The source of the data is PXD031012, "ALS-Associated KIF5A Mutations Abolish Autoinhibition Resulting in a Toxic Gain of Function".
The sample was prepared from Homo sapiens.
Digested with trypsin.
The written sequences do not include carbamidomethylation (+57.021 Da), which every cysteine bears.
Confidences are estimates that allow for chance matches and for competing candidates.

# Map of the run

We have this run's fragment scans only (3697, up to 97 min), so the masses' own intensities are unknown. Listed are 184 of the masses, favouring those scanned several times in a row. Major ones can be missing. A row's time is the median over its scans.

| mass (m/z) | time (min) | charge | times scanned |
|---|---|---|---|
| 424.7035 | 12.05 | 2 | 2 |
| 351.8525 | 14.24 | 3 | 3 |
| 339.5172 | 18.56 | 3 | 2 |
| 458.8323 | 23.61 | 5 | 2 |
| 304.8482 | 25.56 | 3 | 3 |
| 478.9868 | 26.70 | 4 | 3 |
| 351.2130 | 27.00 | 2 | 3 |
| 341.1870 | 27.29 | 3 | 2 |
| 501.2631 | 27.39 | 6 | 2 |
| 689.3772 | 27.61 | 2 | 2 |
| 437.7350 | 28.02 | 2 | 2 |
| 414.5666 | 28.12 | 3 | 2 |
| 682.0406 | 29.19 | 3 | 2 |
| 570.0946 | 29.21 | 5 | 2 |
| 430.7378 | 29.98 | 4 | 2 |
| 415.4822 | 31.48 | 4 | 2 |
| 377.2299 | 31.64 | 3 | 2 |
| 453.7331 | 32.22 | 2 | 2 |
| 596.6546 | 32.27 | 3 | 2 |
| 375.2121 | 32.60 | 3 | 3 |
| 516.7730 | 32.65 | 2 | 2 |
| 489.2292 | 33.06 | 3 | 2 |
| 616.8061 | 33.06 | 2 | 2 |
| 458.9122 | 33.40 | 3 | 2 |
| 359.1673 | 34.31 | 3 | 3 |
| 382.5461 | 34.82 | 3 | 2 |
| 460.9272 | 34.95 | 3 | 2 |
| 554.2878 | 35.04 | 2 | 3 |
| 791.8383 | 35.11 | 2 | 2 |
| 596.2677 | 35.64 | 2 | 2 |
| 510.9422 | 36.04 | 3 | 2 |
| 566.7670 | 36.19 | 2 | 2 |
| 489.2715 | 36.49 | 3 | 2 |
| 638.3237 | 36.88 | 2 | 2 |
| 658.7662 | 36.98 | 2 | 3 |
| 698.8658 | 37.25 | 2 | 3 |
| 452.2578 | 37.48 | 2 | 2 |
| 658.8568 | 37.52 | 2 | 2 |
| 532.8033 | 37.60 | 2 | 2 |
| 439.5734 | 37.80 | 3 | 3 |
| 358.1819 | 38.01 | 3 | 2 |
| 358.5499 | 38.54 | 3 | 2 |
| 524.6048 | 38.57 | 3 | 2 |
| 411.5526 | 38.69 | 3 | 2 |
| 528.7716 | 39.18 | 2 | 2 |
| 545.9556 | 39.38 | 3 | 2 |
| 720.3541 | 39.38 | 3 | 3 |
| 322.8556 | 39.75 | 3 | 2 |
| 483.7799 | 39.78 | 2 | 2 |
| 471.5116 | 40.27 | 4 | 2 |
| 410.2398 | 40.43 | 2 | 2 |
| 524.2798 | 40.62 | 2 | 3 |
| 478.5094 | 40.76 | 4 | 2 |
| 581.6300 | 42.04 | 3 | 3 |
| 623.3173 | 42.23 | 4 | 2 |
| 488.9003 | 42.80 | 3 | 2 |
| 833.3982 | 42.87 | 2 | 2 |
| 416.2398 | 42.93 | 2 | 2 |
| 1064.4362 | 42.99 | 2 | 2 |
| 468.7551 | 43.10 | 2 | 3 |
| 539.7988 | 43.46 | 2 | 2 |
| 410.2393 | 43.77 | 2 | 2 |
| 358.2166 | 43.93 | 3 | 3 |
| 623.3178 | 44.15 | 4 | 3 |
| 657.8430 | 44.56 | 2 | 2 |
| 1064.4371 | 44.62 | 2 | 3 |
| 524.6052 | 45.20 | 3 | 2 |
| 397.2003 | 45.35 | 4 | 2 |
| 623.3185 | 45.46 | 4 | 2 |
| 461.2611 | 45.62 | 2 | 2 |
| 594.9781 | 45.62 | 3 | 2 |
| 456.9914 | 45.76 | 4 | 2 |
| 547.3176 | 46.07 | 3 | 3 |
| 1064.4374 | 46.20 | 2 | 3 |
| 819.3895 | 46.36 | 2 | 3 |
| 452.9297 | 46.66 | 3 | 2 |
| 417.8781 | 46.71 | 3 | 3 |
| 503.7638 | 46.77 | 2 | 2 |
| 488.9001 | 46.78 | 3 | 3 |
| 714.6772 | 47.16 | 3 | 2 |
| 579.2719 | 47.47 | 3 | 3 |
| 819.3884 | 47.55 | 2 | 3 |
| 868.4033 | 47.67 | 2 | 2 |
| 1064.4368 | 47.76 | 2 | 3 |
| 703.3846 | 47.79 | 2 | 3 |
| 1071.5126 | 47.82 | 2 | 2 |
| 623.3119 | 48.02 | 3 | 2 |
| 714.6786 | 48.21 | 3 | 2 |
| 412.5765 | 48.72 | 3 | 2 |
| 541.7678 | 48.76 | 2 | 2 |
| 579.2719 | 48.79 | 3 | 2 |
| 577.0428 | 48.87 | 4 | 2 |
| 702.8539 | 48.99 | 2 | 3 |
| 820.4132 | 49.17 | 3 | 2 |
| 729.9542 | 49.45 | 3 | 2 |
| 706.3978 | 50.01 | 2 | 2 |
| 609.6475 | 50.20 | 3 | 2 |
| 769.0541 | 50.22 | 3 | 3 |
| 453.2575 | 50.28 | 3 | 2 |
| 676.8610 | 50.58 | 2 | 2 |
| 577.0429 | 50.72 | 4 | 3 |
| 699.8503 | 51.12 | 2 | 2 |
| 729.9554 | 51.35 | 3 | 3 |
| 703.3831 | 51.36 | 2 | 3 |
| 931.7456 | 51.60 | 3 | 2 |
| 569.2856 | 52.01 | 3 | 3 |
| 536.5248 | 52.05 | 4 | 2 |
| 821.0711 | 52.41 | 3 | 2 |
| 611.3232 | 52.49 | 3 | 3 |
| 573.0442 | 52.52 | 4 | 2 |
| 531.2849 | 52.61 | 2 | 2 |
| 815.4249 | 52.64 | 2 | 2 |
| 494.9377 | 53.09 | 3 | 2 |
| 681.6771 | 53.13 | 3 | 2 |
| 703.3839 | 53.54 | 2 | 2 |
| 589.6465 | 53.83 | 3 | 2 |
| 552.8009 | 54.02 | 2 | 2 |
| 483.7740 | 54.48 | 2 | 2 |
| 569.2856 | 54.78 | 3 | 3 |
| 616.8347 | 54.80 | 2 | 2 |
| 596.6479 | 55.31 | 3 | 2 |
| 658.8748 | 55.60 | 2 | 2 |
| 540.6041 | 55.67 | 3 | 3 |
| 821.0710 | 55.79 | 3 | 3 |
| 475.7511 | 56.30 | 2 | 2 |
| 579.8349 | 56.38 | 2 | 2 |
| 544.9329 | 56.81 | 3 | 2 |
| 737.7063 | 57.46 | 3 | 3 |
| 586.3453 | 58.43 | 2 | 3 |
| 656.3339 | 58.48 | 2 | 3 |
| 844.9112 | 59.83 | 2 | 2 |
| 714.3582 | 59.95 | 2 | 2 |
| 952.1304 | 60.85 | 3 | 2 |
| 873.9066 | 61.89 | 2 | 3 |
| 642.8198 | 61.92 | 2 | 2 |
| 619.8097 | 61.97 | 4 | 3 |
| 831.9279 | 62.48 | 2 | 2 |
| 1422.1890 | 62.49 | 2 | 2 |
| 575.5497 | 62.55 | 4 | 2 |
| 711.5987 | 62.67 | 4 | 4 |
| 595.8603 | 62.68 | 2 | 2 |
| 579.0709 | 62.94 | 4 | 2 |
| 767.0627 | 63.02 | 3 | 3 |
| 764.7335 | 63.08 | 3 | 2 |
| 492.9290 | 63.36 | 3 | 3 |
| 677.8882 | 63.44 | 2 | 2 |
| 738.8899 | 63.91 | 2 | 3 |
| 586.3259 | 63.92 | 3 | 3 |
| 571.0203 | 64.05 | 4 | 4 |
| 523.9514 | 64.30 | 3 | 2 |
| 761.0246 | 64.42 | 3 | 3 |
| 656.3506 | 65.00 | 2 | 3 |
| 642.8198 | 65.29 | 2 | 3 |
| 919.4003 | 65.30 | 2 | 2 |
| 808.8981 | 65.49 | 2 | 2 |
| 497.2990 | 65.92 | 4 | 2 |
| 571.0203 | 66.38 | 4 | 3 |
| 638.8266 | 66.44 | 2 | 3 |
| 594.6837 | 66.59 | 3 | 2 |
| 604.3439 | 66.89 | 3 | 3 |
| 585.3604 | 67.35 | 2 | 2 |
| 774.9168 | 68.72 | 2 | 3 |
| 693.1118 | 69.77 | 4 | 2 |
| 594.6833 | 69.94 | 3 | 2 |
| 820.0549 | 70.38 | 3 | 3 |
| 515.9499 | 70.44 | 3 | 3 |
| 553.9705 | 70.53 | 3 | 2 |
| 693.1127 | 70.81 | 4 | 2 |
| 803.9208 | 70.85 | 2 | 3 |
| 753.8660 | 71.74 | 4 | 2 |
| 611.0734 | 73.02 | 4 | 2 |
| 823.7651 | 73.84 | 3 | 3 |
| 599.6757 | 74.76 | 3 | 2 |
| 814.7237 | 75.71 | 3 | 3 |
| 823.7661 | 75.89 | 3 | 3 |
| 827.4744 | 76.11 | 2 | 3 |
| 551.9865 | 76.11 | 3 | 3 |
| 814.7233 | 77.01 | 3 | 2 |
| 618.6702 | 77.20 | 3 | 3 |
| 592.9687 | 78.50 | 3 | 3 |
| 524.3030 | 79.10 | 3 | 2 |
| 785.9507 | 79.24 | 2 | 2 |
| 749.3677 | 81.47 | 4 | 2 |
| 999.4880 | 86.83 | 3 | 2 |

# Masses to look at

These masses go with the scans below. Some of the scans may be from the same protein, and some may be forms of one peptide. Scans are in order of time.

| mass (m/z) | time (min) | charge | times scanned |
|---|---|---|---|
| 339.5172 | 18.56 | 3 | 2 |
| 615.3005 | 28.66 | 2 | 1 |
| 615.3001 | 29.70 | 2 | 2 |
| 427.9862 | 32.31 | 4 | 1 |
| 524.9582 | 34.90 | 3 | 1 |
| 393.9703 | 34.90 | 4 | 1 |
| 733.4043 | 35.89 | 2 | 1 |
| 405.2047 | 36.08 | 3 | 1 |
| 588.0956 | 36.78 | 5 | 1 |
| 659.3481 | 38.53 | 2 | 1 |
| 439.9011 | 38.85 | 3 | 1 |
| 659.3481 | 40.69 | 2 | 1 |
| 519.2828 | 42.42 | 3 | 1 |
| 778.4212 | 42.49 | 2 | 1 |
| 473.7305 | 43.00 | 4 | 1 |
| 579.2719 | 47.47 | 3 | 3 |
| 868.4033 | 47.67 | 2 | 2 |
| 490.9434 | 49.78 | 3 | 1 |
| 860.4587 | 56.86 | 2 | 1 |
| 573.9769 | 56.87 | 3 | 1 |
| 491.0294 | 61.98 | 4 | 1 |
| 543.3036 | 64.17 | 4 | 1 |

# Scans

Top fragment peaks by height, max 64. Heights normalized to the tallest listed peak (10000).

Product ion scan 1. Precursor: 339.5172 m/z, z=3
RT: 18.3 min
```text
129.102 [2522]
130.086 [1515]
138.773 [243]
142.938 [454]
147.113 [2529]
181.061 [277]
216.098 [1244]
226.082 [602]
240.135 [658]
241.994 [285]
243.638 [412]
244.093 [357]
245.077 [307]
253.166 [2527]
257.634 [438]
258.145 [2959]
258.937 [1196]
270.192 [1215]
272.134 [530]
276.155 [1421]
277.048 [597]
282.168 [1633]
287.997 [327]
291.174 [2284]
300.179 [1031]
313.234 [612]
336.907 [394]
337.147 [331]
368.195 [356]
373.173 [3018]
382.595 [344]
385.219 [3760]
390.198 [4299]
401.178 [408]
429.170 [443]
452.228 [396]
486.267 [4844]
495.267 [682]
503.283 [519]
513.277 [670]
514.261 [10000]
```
Peak annotations: 514.261 -> b4; 486.267 -> a4; 390.198 -> y3; 385.219 -> b3; 373.173 -> y3-NH3; 258.145 -> y2-H2O; 147.113 -> y1; 253.166 -> b2-NH3; 129.102 -> y1-H2O; 130.086 -> y1-NH3; 276.155 -> y2; 216.098 -> NE-CO internal; 270.192 -> b2; 226.082 -> NE-H2O internal; 272.134 -> RD internal; 503.283 -> y4; 257.634 -> b4++; 401.178 -> RDE internal; 452.228 -> y7++; 244.093 -> NE internal; 368.195 -> b3-NH3; 245.077 -> DE internal
Peptide: LRDEINEK (confidence 99%)

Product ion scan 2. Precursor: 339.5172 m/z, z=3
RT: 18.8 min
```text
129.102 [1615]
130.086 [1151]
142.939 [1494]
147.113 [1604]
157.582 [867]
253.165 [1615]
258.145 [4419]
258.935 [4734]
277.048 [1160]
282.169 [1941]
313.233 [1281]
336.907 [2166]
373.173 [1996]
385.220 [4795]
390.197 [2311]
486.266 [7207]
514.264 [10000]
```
The same precursor as scan 1. Shared peaks include scan 1's b3, b4, y1 and y3.
Peak annotations: 514.264 -> b4; 486.266 -> a4; 385.220 -> b3; 258.145 -> y2-H2O; 390.197 -> y3; 373.173 -> y3-NH3; 129.102 -> y1-H2O; 253.165 -> b2-NH3; 147.113 -> y1; 130.086 -> y1-NH3
Peptide: LRDEINEK (confidence 95%)

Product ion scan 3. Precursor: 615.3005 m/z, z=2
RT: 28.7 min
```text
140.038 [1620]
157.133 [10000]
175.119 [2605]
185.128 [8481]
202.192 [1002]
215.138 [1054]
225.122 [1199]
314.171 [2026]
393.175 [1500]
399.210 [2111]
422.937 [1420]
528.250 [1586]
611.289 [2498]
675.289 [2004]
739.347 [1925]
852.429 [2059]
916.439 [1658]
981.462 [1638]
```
Peak annotations: 157.133 -> a2; 185.128 -> b2; 175.119 -> y1; 611.289 -> y5-CH4SO; 399.210 -> y3; 852.429 -> y7-CH4SO; 314.171 -> b3; 675.289 -> y5; 739.347 -> y6-CH4SO; 916.439 -> y7; 528.250 -> y4; 393.175 -> y6-H2O++
Peptide: ALELQM(+15.99)ESHR (confidence 99%)

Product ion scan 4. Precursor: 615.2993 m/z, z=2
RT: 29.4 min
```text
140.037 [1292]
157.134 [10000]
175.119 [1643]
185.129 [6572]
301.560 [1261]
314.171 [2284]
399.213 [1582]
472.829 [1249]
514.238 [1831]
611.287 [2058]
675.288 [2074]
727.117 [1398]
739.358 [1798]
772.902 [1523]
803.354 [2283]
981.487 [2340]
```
Same precursor as scan 3. Recurring here: scan 3's b2, b3, y1, y3 and y5.
Peak annotations: 157.134 -> a2; 185.129 -> b2; 314.171 -> b3; 803.354 -> y6; 675.288 -> y5; 611.287 -> y5-CH4SO; 514.238 -> y8-H2O++; 175.119 -> y1; 399.213 -> y3
Peptide: ALELQM(+15.99)ESHR (confidence 99%)

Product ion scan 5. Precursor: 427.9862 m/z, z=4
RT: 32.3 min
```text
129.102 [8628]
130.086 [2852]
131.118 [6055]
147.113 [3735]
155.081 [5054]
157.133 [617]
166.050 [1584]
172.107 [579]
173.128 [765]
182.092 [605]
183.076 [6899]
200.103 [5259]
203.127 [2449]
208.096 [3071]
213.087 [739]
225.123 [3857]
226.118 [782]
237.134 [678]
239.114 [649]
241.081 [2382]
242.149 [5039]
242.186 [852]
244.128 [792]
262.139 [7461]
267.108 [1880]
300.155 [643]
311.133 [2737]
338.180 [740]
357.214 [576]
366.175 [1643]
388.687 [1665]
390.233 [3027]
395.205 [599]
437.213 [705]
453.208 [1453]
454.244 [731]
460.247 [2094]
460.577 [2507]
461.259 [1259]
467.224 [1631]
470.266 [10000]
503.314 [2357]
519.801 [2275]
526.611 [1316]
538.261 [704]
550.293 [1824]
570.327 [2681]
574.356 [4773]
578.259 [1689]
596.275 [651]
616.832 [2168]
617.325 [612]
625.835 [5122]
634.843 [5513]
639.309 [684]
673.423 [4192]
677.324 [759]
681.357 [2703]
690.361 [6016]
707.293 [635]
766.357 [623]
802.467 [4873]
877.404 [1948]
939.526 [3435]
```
Peak annotations: 470.266 -> y8++; 129.102 -> y1-H2O; 262.139 -> y2; 690.361 -> y12-NH3++; 634.843 -> y11++; 200.103 -> QA internal; 625.835 -> y11-H2O++; 242.149 -> b2; 802.467 -> y7; 574.356 -> y5; 673.423 -> y6; 225.123 -> b2-NH3; 147.113 -> y1; 939.526 -> y8; 390.233 -> y3; 130.086 -> y1-NH3; 570.327 -> y10++; 503.314 -> y4; 519.801 -> y9++; 267.108 -> HE internal; 366.175 -> VHE internal; 467.224 -> ETVH internal; 461.259 -> y8-H2O++; 242.186 -> LK internal; 244.128 -> y2-H2O; 338.180 -> TVH internal; 437.213 -> HEVA internal; 237.134 -> VH internal; 239.114 -> HE-CO internal; 300.155 -> EVA internal; 172.107 -> QA-CO internal; 357.214 -> LKD internal
Peptide: LQAQETVHEVALKDK (confidence 99%)

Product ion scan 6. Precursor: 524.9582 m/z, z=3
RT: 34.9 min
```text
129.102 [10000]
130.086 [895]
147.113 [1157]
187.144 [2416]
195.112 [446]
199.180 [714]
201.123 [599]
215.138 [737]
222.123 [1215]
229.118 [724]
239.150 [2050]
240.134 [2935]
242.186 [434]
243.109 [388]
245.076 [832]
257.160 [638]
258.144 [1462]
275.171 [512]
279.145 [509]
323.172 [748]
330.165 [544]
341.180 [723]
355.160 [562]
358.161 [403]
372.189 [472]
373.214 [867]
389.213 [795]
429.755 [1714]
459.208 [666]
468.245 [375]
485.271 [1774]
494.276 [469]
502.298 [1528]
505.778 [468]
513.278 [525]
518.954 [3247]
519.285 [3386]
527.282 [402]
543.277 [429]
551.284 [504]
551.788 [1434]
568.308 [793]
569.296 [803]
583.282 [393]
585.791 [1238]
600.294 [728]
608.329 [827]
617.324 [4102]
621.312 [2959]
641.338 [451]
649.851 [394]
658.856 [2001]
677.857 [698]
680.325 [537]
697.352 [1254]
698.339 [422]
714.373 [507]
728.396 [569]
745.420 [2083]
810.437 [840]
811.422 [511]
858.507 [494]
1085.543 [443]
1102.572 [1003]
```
Peak annotations: 129.102 -> y1-H2O; 617.324 -> y5; 519.285 -> p-NH3+++; 518.954 -> p-H2O+++; 240.134 -> b2-NH3; 187.144 -> TI-CO internal; 745.420 -> y6; 239.150 -> b2-H2O; 658.856 -> y11++; 485.271 -> y4-NH3; 429.755 -> y7++; 502.298 -> y4; 258.144 -> y2-NH3; 551.788 -> y9++; 697.352 -> b6-H2O; 147.113 -> y1; 1102.572 -> y9; 130.086 -> y1-NH3; 373.214 -> y6++; 810.437 -> b7-H2O; 245.076 -> DE internal; 608.329 -> y10++; 569.296 -> b5-NH3; 389.213 -> y3; 568.308 -> b5-H2O; 215.138 -> TI internal; 600.294 -> y5-NH3; 229.118 -> ID internal; 341.180 -> b3-NH3; 459.208 -> TIDE internal; 257.160 -> b2; 201.123 -> ID-CO internal; 728.396 -> y6-NH3; 330.165 -> TID internal; 275.171 -> y2; 811.422 -> b7-NH3; 858.507 -> y7; 372.189 -> y3-NH3; 494.276 -> y8++; 641.338 -> b11-NH3++; 195.112 -> y3++; 1085.543 -> y9-NH3; 242.186 -> LK internal; 543.277 -> y9-NH3++; 698.339 -> b6-NH3; 358.161 -> IDE internal; 527.282 -> b9-H2O++; 649.851 -> b11++; 243.109 -> NQ internal
Peptide: QKTIDELKDLNQK (confidence 99%)

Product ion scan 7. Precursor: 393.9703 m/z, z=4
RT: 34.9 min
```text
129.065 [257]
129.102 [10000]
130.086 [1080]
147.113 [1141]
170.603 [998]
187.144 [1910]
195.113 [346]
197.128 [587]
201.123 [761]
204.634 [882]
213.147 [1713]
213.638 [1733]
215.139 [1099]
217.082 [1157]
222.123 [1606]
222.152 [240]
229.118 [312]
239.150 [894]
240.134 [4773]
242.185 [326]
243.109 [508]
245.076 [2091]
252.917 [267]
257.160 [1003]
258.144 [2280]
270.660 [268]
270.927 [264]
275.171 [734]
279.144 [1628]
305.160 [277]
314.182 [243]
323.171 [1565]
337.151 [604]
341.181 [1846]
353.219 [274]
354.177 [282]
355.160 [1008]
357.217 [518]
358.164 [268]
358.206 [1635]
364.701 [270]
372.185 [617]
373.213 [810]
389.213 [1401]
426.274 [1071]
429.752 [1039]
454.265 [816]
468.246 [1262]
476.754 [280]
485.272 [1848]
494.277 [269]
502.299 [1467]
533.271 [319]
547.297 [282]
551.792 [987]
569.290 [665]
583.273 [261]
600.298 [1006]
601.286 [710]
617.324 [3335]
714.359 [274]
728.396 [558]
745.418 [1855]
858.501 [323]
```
The same neutral mass as scan 6, in a different charge state and at about the same time. Recurring here: scan 6's y4, y5, y6, y6++, y7, y7++, y8++ and y9++.
Peak annotations: 129.102 -> y1-H2O; 240.134 -> b2-NH3; 617.324 -> y5; 258.144 -> y2-NH3; 245.076 -> DE internal; 187.144 -> TI-CO internal; 745.418 -> y6; 485.272 -> y4-NH3; 341.181 -> b3-NH3; 358.206 -> b3; 502.299 -> y4; 389.213 -> y3; 217.082 -> DE-CO internal; 147.113 -> y1; 215.139 -> TI internal; 130.086 -> y1-NH3; 429.752 -> y7++; 600.298 -> y5-NH3; 257.160 -> b2; 170.603 -> b3-H2O++; 551.792 -> y9++; 239.150 -> b2-H2O; 454.265 -> b4-NH3; 373.213 -> y6++; 201.123 -> ID-CO internal; 275.171 -> y2; 569.290 -> b5-NH3; 372.185 -> y3-NH3; 197.128 -> TI-H2O internal; 728.396 -> y6-NH3; 243.109 -> NQ internal; 195.113 -> y3++; 242.185 -> LK internal; 858.501 -> y7; 229.118 -> ID internal; 364.701 -> y6-NH3++; 494.277 -> y8++
Peptide: QKTIDELKDLNQK (confidence 99%)

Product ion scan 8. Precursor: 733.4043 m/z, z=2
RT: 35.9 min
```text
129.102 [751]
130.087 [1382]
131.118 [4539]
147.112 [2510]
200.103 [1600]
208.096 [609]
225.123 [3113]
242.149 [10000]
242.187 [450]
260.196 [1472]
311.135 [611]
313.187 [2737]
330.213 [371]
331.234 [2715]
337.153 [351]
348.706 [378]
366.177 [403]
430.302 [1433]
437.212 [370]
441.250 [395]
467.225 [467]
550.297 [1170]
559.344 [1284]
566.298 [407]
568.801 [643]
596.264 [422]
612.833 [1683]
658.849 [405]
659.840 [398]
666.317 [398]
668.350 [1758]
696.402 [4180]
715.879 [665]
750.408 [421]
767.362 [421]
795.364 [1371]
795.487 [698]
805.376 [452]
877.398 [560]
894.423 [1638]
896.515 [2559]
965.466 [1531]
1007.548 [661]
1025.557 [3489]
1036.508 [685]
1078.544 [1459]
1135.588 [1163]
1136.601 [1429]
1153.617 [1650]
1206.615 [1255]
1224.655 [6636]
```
Compared with scan 5, this peptide measures about 243.12 Da lighter. Shared peaks include that scan's b2 and y1. Shifted by that mass: that scan's y4 to 260.196 (y2 here), y5 to 331.234 (y3 here), y6 to 430.302 (y4 here), y7 to 559.344 (y5 here), y8 to 696.402 (y6 here).
Peak annotations: 242.149 -> b2; 1224.655 -> y11; 696.402 -> y6; 1025.557 -> y9; 225.123 -> b2-NH3; 313.187 -> b3; 331.234 -> y3; 896.515 -> y8; 147.112 -> y1; 668.350 -> y12-NH3++; 612.833 -> y11++; 1153.617 -> y10; 200.103 -> QA internal; 260.196 -> y2; 430.302 -> y4; 1136.601 -> y10-NH3; 130.087 -> y1-NH3; 559.344 -> y5; 1206.615 -> b11; 129.102 -> y1-H2O; 1036.508 -> b9; 1007.548 -> y9-H2O; 568.801 -> y10-NH3++; 467.225 -> ETVH internal; 242.187 -> y2-H2O; 366.177 -> VHE internal; 441.250 -> b4; 348.706 -> y6++; 437.212 -> HEVA internal
Peptide: LQAQETVHEVALK (confidence 99%)

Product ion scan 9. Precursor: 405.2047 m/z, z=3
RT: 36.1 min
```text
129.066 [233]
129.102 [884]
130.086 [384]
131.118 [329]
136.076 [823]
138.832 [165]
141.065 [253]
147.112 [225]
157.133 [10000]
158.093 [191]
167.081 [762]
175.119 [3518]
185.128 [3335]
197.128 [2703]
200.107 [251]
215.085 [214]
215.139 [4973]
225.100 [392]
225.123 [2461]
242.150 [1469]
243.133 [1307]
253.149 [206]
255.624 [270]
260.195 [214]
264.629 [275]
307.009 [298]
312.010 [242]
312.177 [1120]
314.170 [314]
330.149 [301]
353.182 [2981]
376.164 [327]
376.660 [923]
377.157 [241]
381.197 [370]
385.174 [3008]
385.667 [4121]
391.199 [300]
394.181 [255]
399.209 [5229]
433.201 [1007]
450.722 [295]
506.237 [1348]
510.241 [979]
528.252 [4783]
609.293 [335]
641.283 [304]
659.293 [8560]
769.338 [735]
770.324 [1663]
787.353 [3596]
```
Relative to scan 4, this peptide measures about 15.99 Da lighter. Shared peaks include scan 4's b2, b3, y1 and y3. Shifted by that mass: scan 4's y5 to 659.293, y6 to 787.353.
Peak annotations: 157.133 -> a2; 659.293 -> y5; 399.209 -> y3; 215.139 -> LE-CO internal; 528.252 -> y4; 385.667 -> y6-NH3++; 787.353 -> y6; 175.119 -> y1; 185.128 -> b2; 385.174 -> y6-H2O++; 225.123 -> LE-H2O internal; 770.324 -> y6-NH3; 242.150 -> LQ internal; 506.237 -> y8-H2O++; 243.133 -> LE internal; 312.177 -> y2; 510.241 -> y4-H2O; 769.338 -> y6-H2O; 225.100 -> SH internal; 381.197 -> y3-H2O; 314.170 -> b3; 641.283 -> y5-H2O; 330.149 -> y5++; 450.722 -> y7++; 264.629 -> y4++; 255.624 -> y4-H2O++; 394.181 -> y6++; 200.107 -> y3++; 158.093 -> y1-NH3
Peptide: ALELQMESHR (confidence 99%)

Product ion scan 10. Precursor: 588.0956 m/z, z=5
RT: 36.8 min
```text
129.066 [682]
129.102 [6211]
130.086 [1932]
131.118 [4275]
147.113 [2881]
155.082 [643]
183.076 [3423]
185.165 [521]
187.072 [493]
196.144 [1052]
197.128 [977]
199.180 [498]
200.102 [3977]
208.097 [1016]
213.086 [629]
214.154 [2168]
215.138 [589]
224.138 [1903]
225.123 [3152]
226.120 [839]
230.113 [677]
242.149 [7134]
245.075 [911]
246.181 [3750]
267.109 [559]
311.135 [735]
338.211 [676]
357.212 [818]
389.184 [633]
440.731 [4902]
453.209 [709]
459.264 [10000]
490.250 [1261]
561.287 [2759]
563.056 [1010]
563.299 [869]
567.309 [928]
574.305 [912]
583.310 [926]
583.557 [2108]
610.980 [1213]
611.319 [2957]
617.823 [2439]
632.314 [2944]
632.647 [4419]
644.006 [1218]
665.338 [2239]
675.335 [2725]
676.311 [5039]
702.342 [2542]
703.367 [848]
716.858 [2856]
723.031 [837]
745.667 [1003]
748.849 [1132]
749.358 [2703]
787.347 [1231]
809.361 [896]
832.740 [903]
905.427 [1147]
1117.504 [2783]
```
Peak annotations: 242.149 -> b2; 129.102 -> y1-H2O; 676.311 -> y6; 246.181 -> y2; 225.123 -> b2-NH3; 147.113 -> y1; 1117.504 -> y10; 561.287 -> y5; 214.154 -> a2; 130.086 -> y1-NH3; 224.138 -> b2-H2O; 490.250 -> y4; 787.347 -> y7-NH3; 905.427 -> y8; 832.740 -> y22+++; 723.031 -> y19+++; 357.212 -> y3-H2O; 453.209 -> y8++
Peptide: LQAQETVHEVALKDKEPDTQDADEVK (confidence 90%)

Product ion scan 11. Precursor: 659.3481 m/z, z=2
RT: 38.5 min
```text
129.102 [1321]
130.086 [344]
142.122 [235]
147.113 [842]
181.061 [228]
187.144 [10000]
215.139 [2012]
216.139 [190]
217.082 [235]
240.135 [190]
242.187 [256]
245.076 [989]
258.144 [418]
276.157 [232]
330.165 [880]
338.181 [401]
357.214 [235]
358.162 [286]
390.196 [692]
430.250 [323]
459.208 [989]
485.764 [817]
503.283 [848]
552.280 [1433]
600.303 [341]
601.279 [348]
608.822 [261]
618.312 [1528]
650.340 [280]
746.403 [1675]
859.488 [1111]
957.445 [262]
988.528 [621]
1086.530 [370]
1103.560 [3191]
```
Peak annotations: 187.144 -> a2; 1103.560 -> y9; 215.139 -> b2; 746.403 -> y6; 618.312 -> y5; 552.280 -> y9++; 129.102 -> y1-H2O; 859.488 -> y7; 459.208 -> b4; 245.076 -> DE internal; 330.165 -> b3; 503.283 -> y4; 147.113 -> y1; 485.764 -> y8-H2O++; 390.196 -> y3; 988.528 -> y8; 258.144 -> y2-H2O; 1086.530 -> y9-NH3; 601.279 -> y5-NH3; 130.086 -> y1-NH3; 600.303 -> y5-H2O; 430.250 -> y7++; 358.162 -> IDE internal; 650.340 -> p-H2O++; 608.822 -> y10++; 242.187 -> LK internal; 217.082 -> DE-CO internal; 357.214 -> LKD internal; 276.157 -> y2
Peptide: TIDELKDLNQ(+0.98)K (confidence 98%)

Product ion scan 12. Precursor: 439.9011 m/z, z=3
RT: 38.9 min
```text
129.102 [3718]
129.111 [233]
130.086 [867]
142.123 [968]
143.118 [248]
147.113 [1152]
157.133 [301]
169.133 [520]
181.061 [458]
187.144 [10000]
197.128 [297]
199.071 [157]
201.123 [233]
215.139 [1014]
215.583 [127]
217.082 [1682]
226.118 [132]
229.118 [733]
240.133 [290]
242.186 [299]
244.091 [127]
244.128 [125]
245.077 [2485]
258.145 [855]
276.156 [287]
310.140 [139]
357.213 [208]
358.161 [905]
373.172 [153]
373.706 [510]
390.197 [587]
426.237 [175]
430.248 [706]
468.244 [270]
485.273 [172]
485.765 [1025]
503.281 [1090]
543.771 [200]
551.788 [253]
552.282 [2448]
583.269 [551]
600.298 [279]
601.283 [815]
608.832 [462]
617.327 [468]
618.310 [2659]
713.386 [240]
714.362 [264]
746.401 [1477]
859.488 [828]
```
Same neutral mass as scan 11, at another charge and at about the same time. The peaks in common include that scan's y3, y4, y5, y6, y7, y7++, y9++ and y10++.
Peak annotations: 187.144 -> a2; 129.102 -> y1-H2O; 618.310 -> y5; 245.077 -> DE internal; 552.282 -> y9++; 217.082 -> DE-CO internal; 746.401 -> y6; 147.113 -> y1; 503.281 -> y4; 485.765 -> y8-H2O++; 215.139 -> b2; 358.161 -> IDE internal; 130.086 -> y1-NH3; 258.145 -> y2-H2O; 859.488 -> y7; 601.283 -> y5-NH3; 229.118 -> ID internal; 430.248 -> y7++; 390.197 -> y3; 373.706 -> y6++; 608.832 -> y10++; 242.186 -> LK internal; 197.128 -> b2-H2O; 276.156 -> y2; 600.298 -> y5-H2O; 201.123 -> ID-CO internal; 357.213 -> LKD internal; 543.771 -> y9-NH3++; 485.273 -> y4-H2O; 373.172 -> y3-NH3; 244.091 -> NQ(+0.98) internal; 244.128 -> KD internal
Peptide: TIDELKDLNQ(+0.98)K (confidence 95%)

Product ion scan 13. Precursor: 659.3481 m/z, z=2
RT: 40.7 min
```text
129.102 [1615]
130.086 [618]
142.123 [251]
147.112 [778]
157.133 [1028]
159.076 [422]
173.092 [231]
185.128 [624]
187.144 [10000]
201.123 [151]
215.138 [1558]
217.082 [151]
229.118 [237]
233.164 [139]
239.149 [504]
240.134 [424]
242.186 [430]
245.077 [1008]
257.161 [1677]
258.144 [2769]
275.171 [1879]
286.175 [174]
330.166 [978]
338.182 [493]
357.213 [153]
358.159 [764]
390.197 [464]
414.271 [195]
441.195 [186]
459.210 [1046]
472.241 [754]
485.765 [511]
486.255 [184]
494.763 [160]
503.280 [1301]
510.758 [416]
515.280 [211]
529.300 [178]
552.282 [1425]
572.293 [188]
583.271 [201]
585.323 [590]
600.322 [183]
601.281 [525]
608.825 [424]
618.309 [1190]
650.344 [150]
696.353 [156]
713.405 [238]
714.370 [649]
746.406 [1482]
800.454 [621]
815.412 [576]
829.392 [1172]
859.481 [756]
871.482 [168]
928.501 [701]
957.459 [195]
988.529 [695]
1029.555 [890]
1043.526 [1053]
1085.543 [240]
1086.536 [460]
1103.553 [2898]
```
Same precursor as scan 11, but 2 min later. A modification may sit on another residue here, which would move the fragments between the two sites. Recurring here: scan 11's y4, y5, y6, y7, y8, y9, y9++ and y10++.
Peak annotations: 187.144 -> a2; 1103.553 -> y9; 258.144 -> y2-NH3; 275.171 -> y2; 257.161 -> y2-H2O; 129.102 -> y1-H2O; 215.138 -> b2; 746.406 -> y6; 552.282 -> y9++; 503.280 -> y4; 618.309 -> y5; 1043.526 -> b9; 459.210 -> b4; 245.077 -> DE internal; 330.166 -> b3; 147.112 -> y1; 358.159 -> IDE internal; 859.481 -> y7; 472.241 -> KDLN(+0.98) internal; 928.501 -> b8; 988.529 -> y8; 130.086 -> y1-NH3; 815.412 -> b7; 601.281 -> y5-NH3; 485.765 -> y8-H2O++; 390.197 -> y3; 1086.536 -> y9-NH3; 242.186 -> LK internal; 608.825 -> y10++; 1085.543 -> y9-H2O; 229.118 -> ID internal; 572.293 -> b5; 441.195 -> b4-H2O; 486.255 -> y4-NH3; 494.763 -> y8++; 357.213 -> LKD internal; 201.123 -> ID-CO internal; 217.082 -> DE-CO internal; 650.344 -> p-H2O++
Peptide: TIDELKDLN(+0.98)QK (confidence 99%)

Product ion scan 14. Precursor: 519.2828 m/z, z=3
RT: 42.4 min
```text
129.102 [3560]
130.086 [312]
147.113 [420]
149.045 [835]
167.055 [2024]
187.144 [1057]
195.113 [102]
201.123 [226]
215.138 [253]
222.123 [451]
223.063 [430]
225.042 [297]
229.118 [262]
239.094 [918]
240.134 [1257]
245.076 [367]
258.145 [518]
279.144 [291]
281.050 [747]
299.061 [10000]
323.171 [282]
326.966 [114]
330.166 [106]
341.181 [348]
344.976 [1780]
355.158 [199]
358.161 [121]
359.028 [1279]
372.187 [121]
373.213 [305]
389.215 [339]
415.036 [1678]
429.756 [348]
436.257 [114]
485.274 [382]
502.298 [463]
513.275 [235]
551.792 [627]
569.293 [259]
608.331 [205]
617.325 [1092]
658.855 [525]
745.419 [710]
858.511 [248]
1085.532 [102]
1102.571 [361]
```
Compared with scan 7, the neutral mass is about 17.03 Da lighter. Shared peaks include that scan's y3++, y4, y5, y6, y6++, y7, y7++ and y9++. Moved by the same mass: that scan's b2 to 240.134, b3 to 341.181.
Peak annotations: 129.102 -> y1-H2O; 240.134 -> b2; 617.325 -> y5; 745.419 -> y6; 551.792 -> y9++; 658.855 -> y11++; 258.145 -> y2-NH3; 502.298 -> y4; 222.123 -> b2-H2O; 147.113 -> y1; 485.274 -> y4-NH3; 1102.571 -> y9; 341.181 -> b3; 429.756 -> y7++; 389.215 -> y3; 130.086 -> y1-NH3; 373.213 -> y6++; 323.171 -> b3-H2O; 569.293 -> b5; 858.511 -> y7; 513.275 -> p-H2O+++; 608.331 -> y10++; 358.161 -> IDE internal; 372.187 -> y3-NH3; 436.257 -> b4-H2O; 330.166 -> TID internal; 195.113 -> y3++
Peptide: (-17.03)-QKTIDELKDLNQK (confidence 99%)

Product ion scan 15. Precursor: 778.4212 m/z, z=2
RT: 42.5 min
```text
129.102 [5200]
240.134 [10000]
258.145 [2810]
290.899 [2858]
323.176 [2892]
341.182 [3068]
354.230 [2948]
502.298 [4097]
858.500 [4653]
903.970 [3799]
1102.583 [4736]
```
Same neutral mass as scan 14, in a different charge state and at about the same time. Shared peaks include that scan's b2, b3, y4, y7 and y9.
Peak annotations: 240.134 -> b2; 129.102 -> y1-H2O; 1102.583 -> y9; 858.500 -> y7; 502.298 -> y4; 341.182 -> b3; 323.176 -> b3-H2O; 258.145 -> y2-NH3
Peptide: (-17.03)-QKTIDELKDLNQK (confidence 90%)

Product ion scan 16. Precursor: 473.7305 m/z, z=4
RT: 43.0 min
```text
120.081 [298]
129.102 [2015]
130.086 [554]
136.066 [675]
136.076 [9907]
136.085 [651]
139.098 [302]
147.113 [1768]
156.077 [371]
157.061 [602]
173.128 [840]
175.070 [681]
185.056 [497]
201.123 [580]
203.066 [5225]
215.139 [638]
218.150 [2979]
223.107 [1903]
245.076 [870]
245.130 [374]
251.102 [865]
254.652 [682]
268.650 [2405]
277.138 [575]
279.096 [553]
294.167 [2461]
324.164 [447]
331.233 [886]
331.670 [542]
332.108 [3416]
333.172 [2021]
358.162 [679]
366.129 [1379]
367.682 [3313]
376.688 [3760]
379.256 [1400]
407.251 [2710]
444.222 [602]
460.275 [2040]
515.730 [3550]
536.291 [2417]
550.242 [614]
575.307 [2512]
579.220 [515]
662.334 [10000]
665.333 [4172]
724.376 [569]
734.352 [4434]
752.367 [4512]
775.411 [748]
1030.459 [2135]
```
Peak annotations: 662.334 -> y6; 136.076 -> Y immonium; 203.066 -> DS internal; 752.367 -> b6; 734.352 -> b6-H2O; 665.333 -> b5; 376.688 -> b6++; 515.730 -> b8++; 332.108 -> SDE internal; 367.682 -> b6-H2O++; 218.150 -> y2; 407.251 -> b3; 575.307 -> y5; 294.167 -> b2; 536.291 -> b4; 268.650 -> b4++; 1030.459 -> b8; 460.275 -> y4; 333.172 -> b5++; 129.102 -> y1-H2O; 223.107 -> SY-CO internal; 147.113 -> y1; 379.256 -> a3; 366.129 -> SYD internal; 331.233 -> y3; 245.076 -> DE internal; 251.102 -> SY internal; 775.411 -> y7; 175.070 -> DS-CO internal; 358.162 -> DEL internal; 550.242 -> b9-H2O++; 201.123 -> y2-NH3; 277.138 -> b2-NH3; 724.376 -> a6; 130.086 -> y1-NH3; 279.096 -> YD internal; 331.670 -> y6++; 185.056 -> DS-H2O internal; 324.164 -> b5-H2O++
Peptide: RHLEESYDSLSDELAK (confidence 99%)

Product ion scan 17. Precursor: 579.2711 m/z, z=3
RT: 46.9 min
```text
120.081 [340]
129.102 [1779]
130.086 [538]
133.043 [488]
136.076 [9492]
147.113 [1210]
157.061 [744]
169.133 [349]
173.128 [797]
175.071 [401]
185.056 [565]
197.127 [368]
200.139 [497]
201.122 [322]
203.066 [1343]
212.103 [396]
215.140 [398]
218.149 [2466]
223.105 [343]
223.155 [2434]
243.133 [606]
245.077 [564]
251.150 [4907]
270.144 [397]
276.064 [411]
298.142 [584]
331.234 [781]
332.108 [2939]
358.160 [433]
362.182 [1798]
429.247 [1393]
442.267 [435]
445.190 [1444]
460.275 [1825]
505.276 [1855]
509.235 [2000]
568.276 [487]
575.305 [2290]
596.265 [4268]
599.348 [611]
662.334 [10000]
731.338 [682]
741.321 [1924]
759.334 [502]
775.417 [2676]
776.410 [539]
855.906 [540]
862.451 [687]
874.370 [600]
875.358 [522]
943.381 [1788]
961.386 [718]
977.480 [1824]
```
Relative to scan 16, the neutral mass is about 156.10 Da lighter. The peaks in common include scan 16's y1, y2, y3, y4, y5, y6 and y7. Moved by the same mass: that scan's b3 to 251.150 (b2 here), b5 to 509.235 (b4 here), b6 to 596.265 (b5 here), b8 to 874.370 (b7 here).
Peak annotations: 662.334 -> y6; 136.076 -> Y immonium; 251.150 -> b2; 596.265 -> b5; 332.108 -> SDE internal; 775.417 -> y7; 218.149 -> y2; 223.155 -> a2; 575.305 -> y5; 509.235 -> b4; 741.321 -> b6-H2O; 460.275 -> y4; 977.480 -> y9; 362.182 -> b3-H2O; 943.381 -> b8-H2O; 129.102 -> y1-H2O; 445.190 -> LSDE internal; 203.066 -> DS internal; 147.113 -> y1; 331.234 -> y3; 961.386 -> b8; 862.451 -> y8; 731.338 -> a6; 243.133 -> LE internal; 874.370 -> b7; 185.056 -> DS-H2O internal; 245.077 -> DE internal; 130.086 -> y1-NH3; 759.334 -> b6; 200.139 -> y2-H2O; 568.276 -> a5; 442.267 -> y4-H2O; 358.160 -> DEL internal; 175.071 -> DS-CO internal; 215.140 -> LE-CO internal; 201.122 -> y2-NH3
Peptide: HLEESYDSLSDELAK (confidence 99%)

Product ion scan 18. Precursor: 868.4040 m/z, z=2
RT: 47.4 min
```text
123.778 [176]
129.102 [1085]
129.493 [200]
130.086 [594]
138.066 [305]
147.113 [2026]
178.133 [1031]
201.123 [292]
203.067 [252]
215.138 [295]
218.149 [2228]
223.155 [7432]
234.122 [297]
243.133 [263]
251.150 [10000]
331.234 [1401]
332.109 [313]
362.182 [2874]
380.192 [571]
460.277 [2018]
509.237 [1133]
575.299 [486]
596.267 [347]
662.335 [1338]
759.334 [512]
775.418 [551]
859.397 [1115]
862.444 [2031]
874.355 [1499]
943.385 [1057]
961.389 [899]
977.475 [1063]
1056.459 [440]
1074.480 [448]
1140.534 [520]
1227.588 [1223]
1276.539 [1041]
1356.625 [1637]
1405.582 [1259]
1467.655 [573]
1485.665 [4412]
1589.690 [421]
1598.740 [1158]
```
The same neutral mass as scan 17, in a different charge state and at about the same time. Recurring here: that scan's y2, y3, y4, y5, y6, y7, y8 and y9.
Peak annotations: 251.150 -> b2; 223.155 -> a2; 1485.665 -> y13; 362.182 -> b3-H2O; 218.149 -> y2; 862.444 -> y8; 147.113 -> y1; 460.277 -> y4; 1356.625 -> y12; 874.355 -> b7; 331.234 -> y3; 662.335 -> y6; 1405.582 -> b12; 1227.588 -> y11; 1598.740 -> y14; 509.237 -> b4; 859.397 -> p-H2O++; 129.102 -> y1-H2O; 977.475 -> y9; 943.385 -> b8-H2O; 1276.539 -> b11; 961.389 -> b8; 130.086 -> y1-NH3; 1467.655 -> y13-H2O; 380.192 -> b3; 775.418 -> y7; 1140.534 -> y10; 759.334 -> b6; 575.299 -> y5; 1074.480 -> b9; 1056.459 -> b9-H2O; 1589.690 -> b14; 596.267 -> b5; 332.109 -> SDE internal; 215.138 -> LE-CO internal; 201.123 -> y2-NH3; 243.133 -> LE internal; 203.067 -> DS internal
Peptide: HLEESYDSLSDELAK (confidence 99%)

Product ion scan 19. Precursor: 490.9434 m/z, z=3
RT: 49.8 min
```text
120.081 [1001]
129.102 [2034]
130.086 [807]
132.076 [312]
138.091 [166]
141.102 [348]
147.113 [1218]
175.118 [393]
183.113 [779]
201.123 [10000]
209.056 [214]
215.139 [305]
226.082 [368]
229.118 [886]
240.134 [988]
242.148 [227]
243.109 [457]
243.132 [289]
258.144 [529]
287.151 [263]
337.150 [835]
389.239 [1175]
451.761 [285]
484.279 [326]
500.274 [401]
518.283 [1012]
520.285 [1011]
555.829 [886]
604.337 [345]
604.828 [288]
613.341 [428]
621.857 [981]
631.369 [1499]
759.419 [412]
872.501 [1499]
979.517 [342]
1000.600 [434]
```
Peak annotations: 201.123 -> a2; 129.102 -> y1-H2O; 631.369 -> y5; 872.501 -> y7; 147.113 -> y1; 389.239 -> y3; 518.283 -> y4; 621.857 -> y10++; 555.829 -> y9-H2O++; 229.118 -> b2; 130.086 -> y1-NH3; 258.144 -> y2-H2O; 243.109 -> NQ internal; 1000.600 -> y8; 613.341 -> y10-NH3++; 759.419 -> y6; 500.274 -> y4-H2O; 484.279 -> LQLE internal; 215.139 -> LE-CO internal; 243.132 -> LE internal; 242.148 -> LQ internal
Peptide: DLNQKLQLELEK (confidence 99%)

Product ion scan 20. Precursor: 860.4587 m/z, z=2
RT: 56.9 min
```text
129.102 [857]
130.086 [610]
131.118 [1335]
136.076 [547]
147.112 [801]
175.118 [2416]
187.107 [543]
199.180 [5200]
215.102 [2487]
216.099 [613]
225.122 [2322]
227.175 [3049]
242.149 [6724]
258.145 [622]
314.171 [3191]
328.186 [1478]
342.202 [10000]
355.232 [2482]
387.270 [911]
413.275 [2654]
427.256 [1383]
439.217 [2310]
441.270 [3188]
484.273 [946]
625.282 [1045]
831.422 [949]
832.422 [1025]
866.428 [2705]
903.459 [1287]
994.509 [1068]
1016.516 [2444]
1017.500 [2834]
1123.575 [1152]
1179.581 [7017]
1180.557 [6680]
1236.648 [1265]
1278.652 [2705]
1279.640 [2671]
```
Peak annotations: 242.149 -> b2; 866.428 -> y7; 355.232 -> b3; 225.122 -> b2-NH3; 439.217 -> y3; 1236.648 -> y10; 1123.575 -> y9; 994.509 -> y8; 625.282 -> y5; 484.273 -> b4; 129.102 -> y1-H2O; 147.112 -> y1; 258.145 -> y2-H2O; 130.086 -> y1-NH3; 136.076 -> Y immonium
Peptide: LQLELEKLQADYEK (confidence 99%)

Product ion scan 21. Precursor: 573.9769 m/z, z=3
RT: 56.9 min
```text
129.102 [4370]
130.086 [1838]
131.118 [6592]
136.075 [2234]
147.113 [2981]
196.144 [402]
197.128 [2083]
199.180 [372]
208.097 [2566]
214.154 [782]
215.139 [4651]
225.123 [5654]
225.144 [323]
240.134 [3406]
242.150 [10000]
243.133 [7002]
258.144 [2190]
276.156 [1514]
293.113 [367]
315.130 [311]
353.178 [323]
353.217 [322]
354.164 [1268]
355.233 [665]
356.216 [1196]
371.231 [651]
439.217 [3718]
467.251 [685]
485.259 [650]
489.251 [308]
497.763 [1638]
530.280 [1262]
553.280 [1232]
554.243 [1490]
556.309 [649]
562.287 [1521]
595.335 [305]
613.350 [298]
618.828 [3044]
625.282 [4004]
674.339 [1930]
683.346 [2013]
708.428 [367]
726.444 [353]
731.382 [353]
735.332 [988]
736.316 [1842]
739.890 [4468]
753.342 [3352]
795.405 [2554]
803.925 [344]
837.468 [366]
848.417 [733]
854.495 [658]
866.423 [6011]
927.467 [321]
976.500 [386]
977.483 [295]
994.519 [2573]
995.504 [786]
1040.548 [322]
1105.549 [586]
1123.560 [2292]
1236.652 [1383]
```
The same neutral mass as scan 20, in a different charge state and at about the same time. The peaks in common include that scan's b3, y1, y3, y5, y7, y8, y9 and y10.
Peak annotations: 242.150 -> b2; 243.133 -> LE internal; 866.423 -> y7; 225.123 -> b2-NH3; 215.139 -> LE-CO internal; 739.890 -> y12++; 129.102 -> y1-H2O; 625.282 -> y5; 439.217 -> y3; 753.342 -> y6; 618.828 -> y10++; 147.113 -> y1; 994.519 -> y8; 795.405 -> y13-NH3++; 1123.560 -> y9; 136.075 -> Y immonium; 258.144 -> y2-H2O; 683.346 -> y11++; 674.339 -> y11-H2O++; 736.316 -> y6-NH3; 130.086 -> y1-NH3; 497.763 -> y8++; 562.287 -> y9++; 276.156 -> y2; 554.243 -> y4; 1236.652 -> y10; 553.280 -> y9-H2O++; 356.216 -> LEL internal; 735.332 -> y6-H2O; 214.154 -> a2; 848.417 -> y7-H2O; 467.251 -> b4-NH3; 355.233 -> b3; 854.495 -> b7; 371.231 -> LEK internal; 485.259 -> LELE internal; 1105.549 -> y9-H2O; 976.500 -> y8-H2O; 293.113 -> YE internal; 837.468 -> b7-NH3; 731.382 -> y12-NH3++; 803.925 -> y13++; 353.217 -> LEK-H2O internal; 315.130 -> QAD internal; 489.251 -> y8-NH3++; 977.483 -> y8-NH3
Peptide: LQLELEKLQADYEK (confidence 99%)

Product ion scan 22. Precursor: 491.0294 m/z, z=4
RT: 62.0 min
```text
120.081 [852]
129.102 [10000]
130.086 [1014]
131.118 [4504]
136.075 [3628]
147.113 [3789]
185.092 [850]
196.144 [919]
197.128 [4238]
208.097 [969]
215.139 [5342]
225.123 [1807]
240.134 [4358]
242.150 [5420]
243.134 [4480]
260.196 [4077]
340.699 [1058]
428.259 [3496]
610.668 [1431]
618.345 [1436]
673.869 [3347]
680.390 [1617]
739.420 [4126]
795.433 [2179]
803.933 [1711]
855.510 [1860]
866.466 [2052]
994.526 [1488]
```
Relative to scan 21, the neutral mass is about 241.18 Da heavier. Recurring here: that scan's b2 and y1. Shifted by that mass, divided by the ion's charge: scan 21's y3 to 680.390 (y5 here), y4 to 795.433 (y6 here), y5 to 866.466 (y7 here), y6 to 994.526 (y8 here), y8++ to 618.345 (y10++ here).
Peak annotations: 129.102 -> y1-H2O; 242.150 -> b2; 215.139 -> LE-CO internal; 243.134 -> LE internal; 739.420 -> y12++; 260.196 -> y2; 147.113 -> y1; 136.075 -> Y immonium; 673.869 -> y11-H2O++; 795.433 -> y6; 866.466 -> y7; 225.123 -> b2-NH3; 803.933 -> y13++; 680.390 -> y5; 994.526 -> y8; 618.345 -> y10++; 340.699 -> y5++; 130.086 -> y1-NH3
Peptide: LQLELEKLQADYEKLK (confidence 99%)

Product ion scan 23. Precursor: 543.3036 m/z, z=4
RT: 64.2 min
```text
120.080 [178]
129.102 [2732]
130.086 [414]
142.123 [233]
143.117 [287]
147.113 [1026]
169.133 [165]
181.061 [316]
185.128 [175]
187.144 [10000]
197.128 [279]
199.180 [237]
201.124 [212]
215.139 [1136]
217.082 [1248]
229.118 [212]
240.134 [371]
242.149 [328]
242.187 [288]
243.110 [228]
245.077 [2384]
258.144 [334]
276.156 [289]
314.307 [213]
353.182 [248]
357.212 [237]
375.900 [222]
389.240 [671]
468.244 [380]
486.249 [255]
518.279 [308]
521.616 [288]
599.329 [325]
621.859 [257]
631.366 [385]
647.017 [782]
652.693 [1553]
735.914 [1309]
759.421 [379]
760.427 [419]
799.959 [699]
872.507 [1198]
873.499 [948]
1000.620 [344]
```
Compared with scan 19, the neutral mass is about 699.38 Da heavier. Recurring here: that scan's y1, y3, y4, y5, y6, y7 and y10++.
Peak annotations: 187.144 -> a2; 129.102 -> y1-H2O; 245.077 -> DE internal; 652.693 -> y16+++; 735.914 -> y12++; 217.082 -> DE-CO internal; 872.507 -> y7; 215.139 -> b2; 147.113 -> y1; 799.959 -> y13++; 389.240 -> y3; 130.086 -> y1-NH3; 631.366 -> y5; 759.421 -> y6; 258.144 -> y2-H2O; 242.149 -> LQ internal; 518.279 -> y4; 276.156 -> y2; 242.187 -> LK internal; 197.128 -> b2-H2O; 621.859 -> y10++; 357.212 -> LKD internal; 243.110 -> NQ internal; 201.124 -> ID-CO internal; 229.118 -> ID internal
Peptide: TIDELKDLNQKLQLELEK (confidence 99%)

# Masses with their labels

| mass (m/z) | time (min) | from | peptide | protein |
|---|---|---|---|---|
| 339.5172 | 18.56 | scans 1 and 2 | LRDEINEK | KIF5A |
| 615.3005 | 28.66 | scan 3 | ALELQM(+15.99)ESHR | KIF5A |
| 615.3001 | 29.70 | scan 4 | ALELQM(+15.99)ESHR | KIF5A |
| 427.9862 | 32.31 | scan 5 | LQAQETVHEVALKDK | KIF5A |
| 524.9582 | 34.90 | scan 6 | QKTIDELKDLNQK | KIF5A |
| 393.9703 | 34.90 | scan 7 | QKTIDELKDLNQK | KIF5A |
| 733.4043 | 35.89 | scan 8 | LQAQETVHEVALK | KIF5A |
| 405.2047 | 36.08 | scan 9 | ALELQMESHR | KIF5A |
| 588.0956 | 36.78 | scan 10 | LQAQETVHEVALKDKEPDTQDADEVK | KIF5A |
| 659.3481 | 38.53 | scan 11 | TIDELKDLNQ(+0.98)K | KIF5A |
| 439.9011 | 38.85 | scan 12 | TIDELKDLNQ(+0.98)K | KIF5A |
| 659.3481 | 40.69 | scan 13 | TIDELKDLN(+0.98)QK | KIF5A |
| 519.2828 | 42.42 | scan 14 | (-17.03)-QKTIDELKDLNQK | KIF5A |
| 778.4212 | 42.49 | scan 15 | (-17.03)-QKTIDELKDLNQK | KIF5A |
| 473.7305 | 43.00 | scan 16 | RHLEESYDSLSDELAK | KIF5A |
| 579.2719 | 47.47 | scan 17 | HLEESYDSLSDELAK | KIF5A |
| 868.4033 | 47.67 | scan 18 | HLEESYDSLSDELAK | KIF5A |
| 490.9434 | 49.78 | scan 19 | DLNQKLQLELEK | KIF5A |
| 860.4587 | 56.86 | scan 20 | LQLELEKLQADYEK | KIF5A |
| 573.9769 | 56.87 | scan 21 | LQLELEKLQADYEK | KIF5A |
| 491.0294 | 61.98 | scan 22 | LQLELEKLQADYEKLK | KIF5A |
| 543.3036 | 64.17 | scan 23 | TIDELKDLNQKLQLELEK | KIF5A |

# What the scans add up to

- Scans 1, 2, 3, 4, 5, 6, 7, 8, 9, 10, 11, 12, 13, 14, 15, 16, 17, 18, 19, 20, 21, 22 and 23: 13 peptides of Kinesin heavy chain isoform 5A (KIF5A, Q12840). These scans cover residues 655-696, 698-707 and 717-753 of its 1032 residues.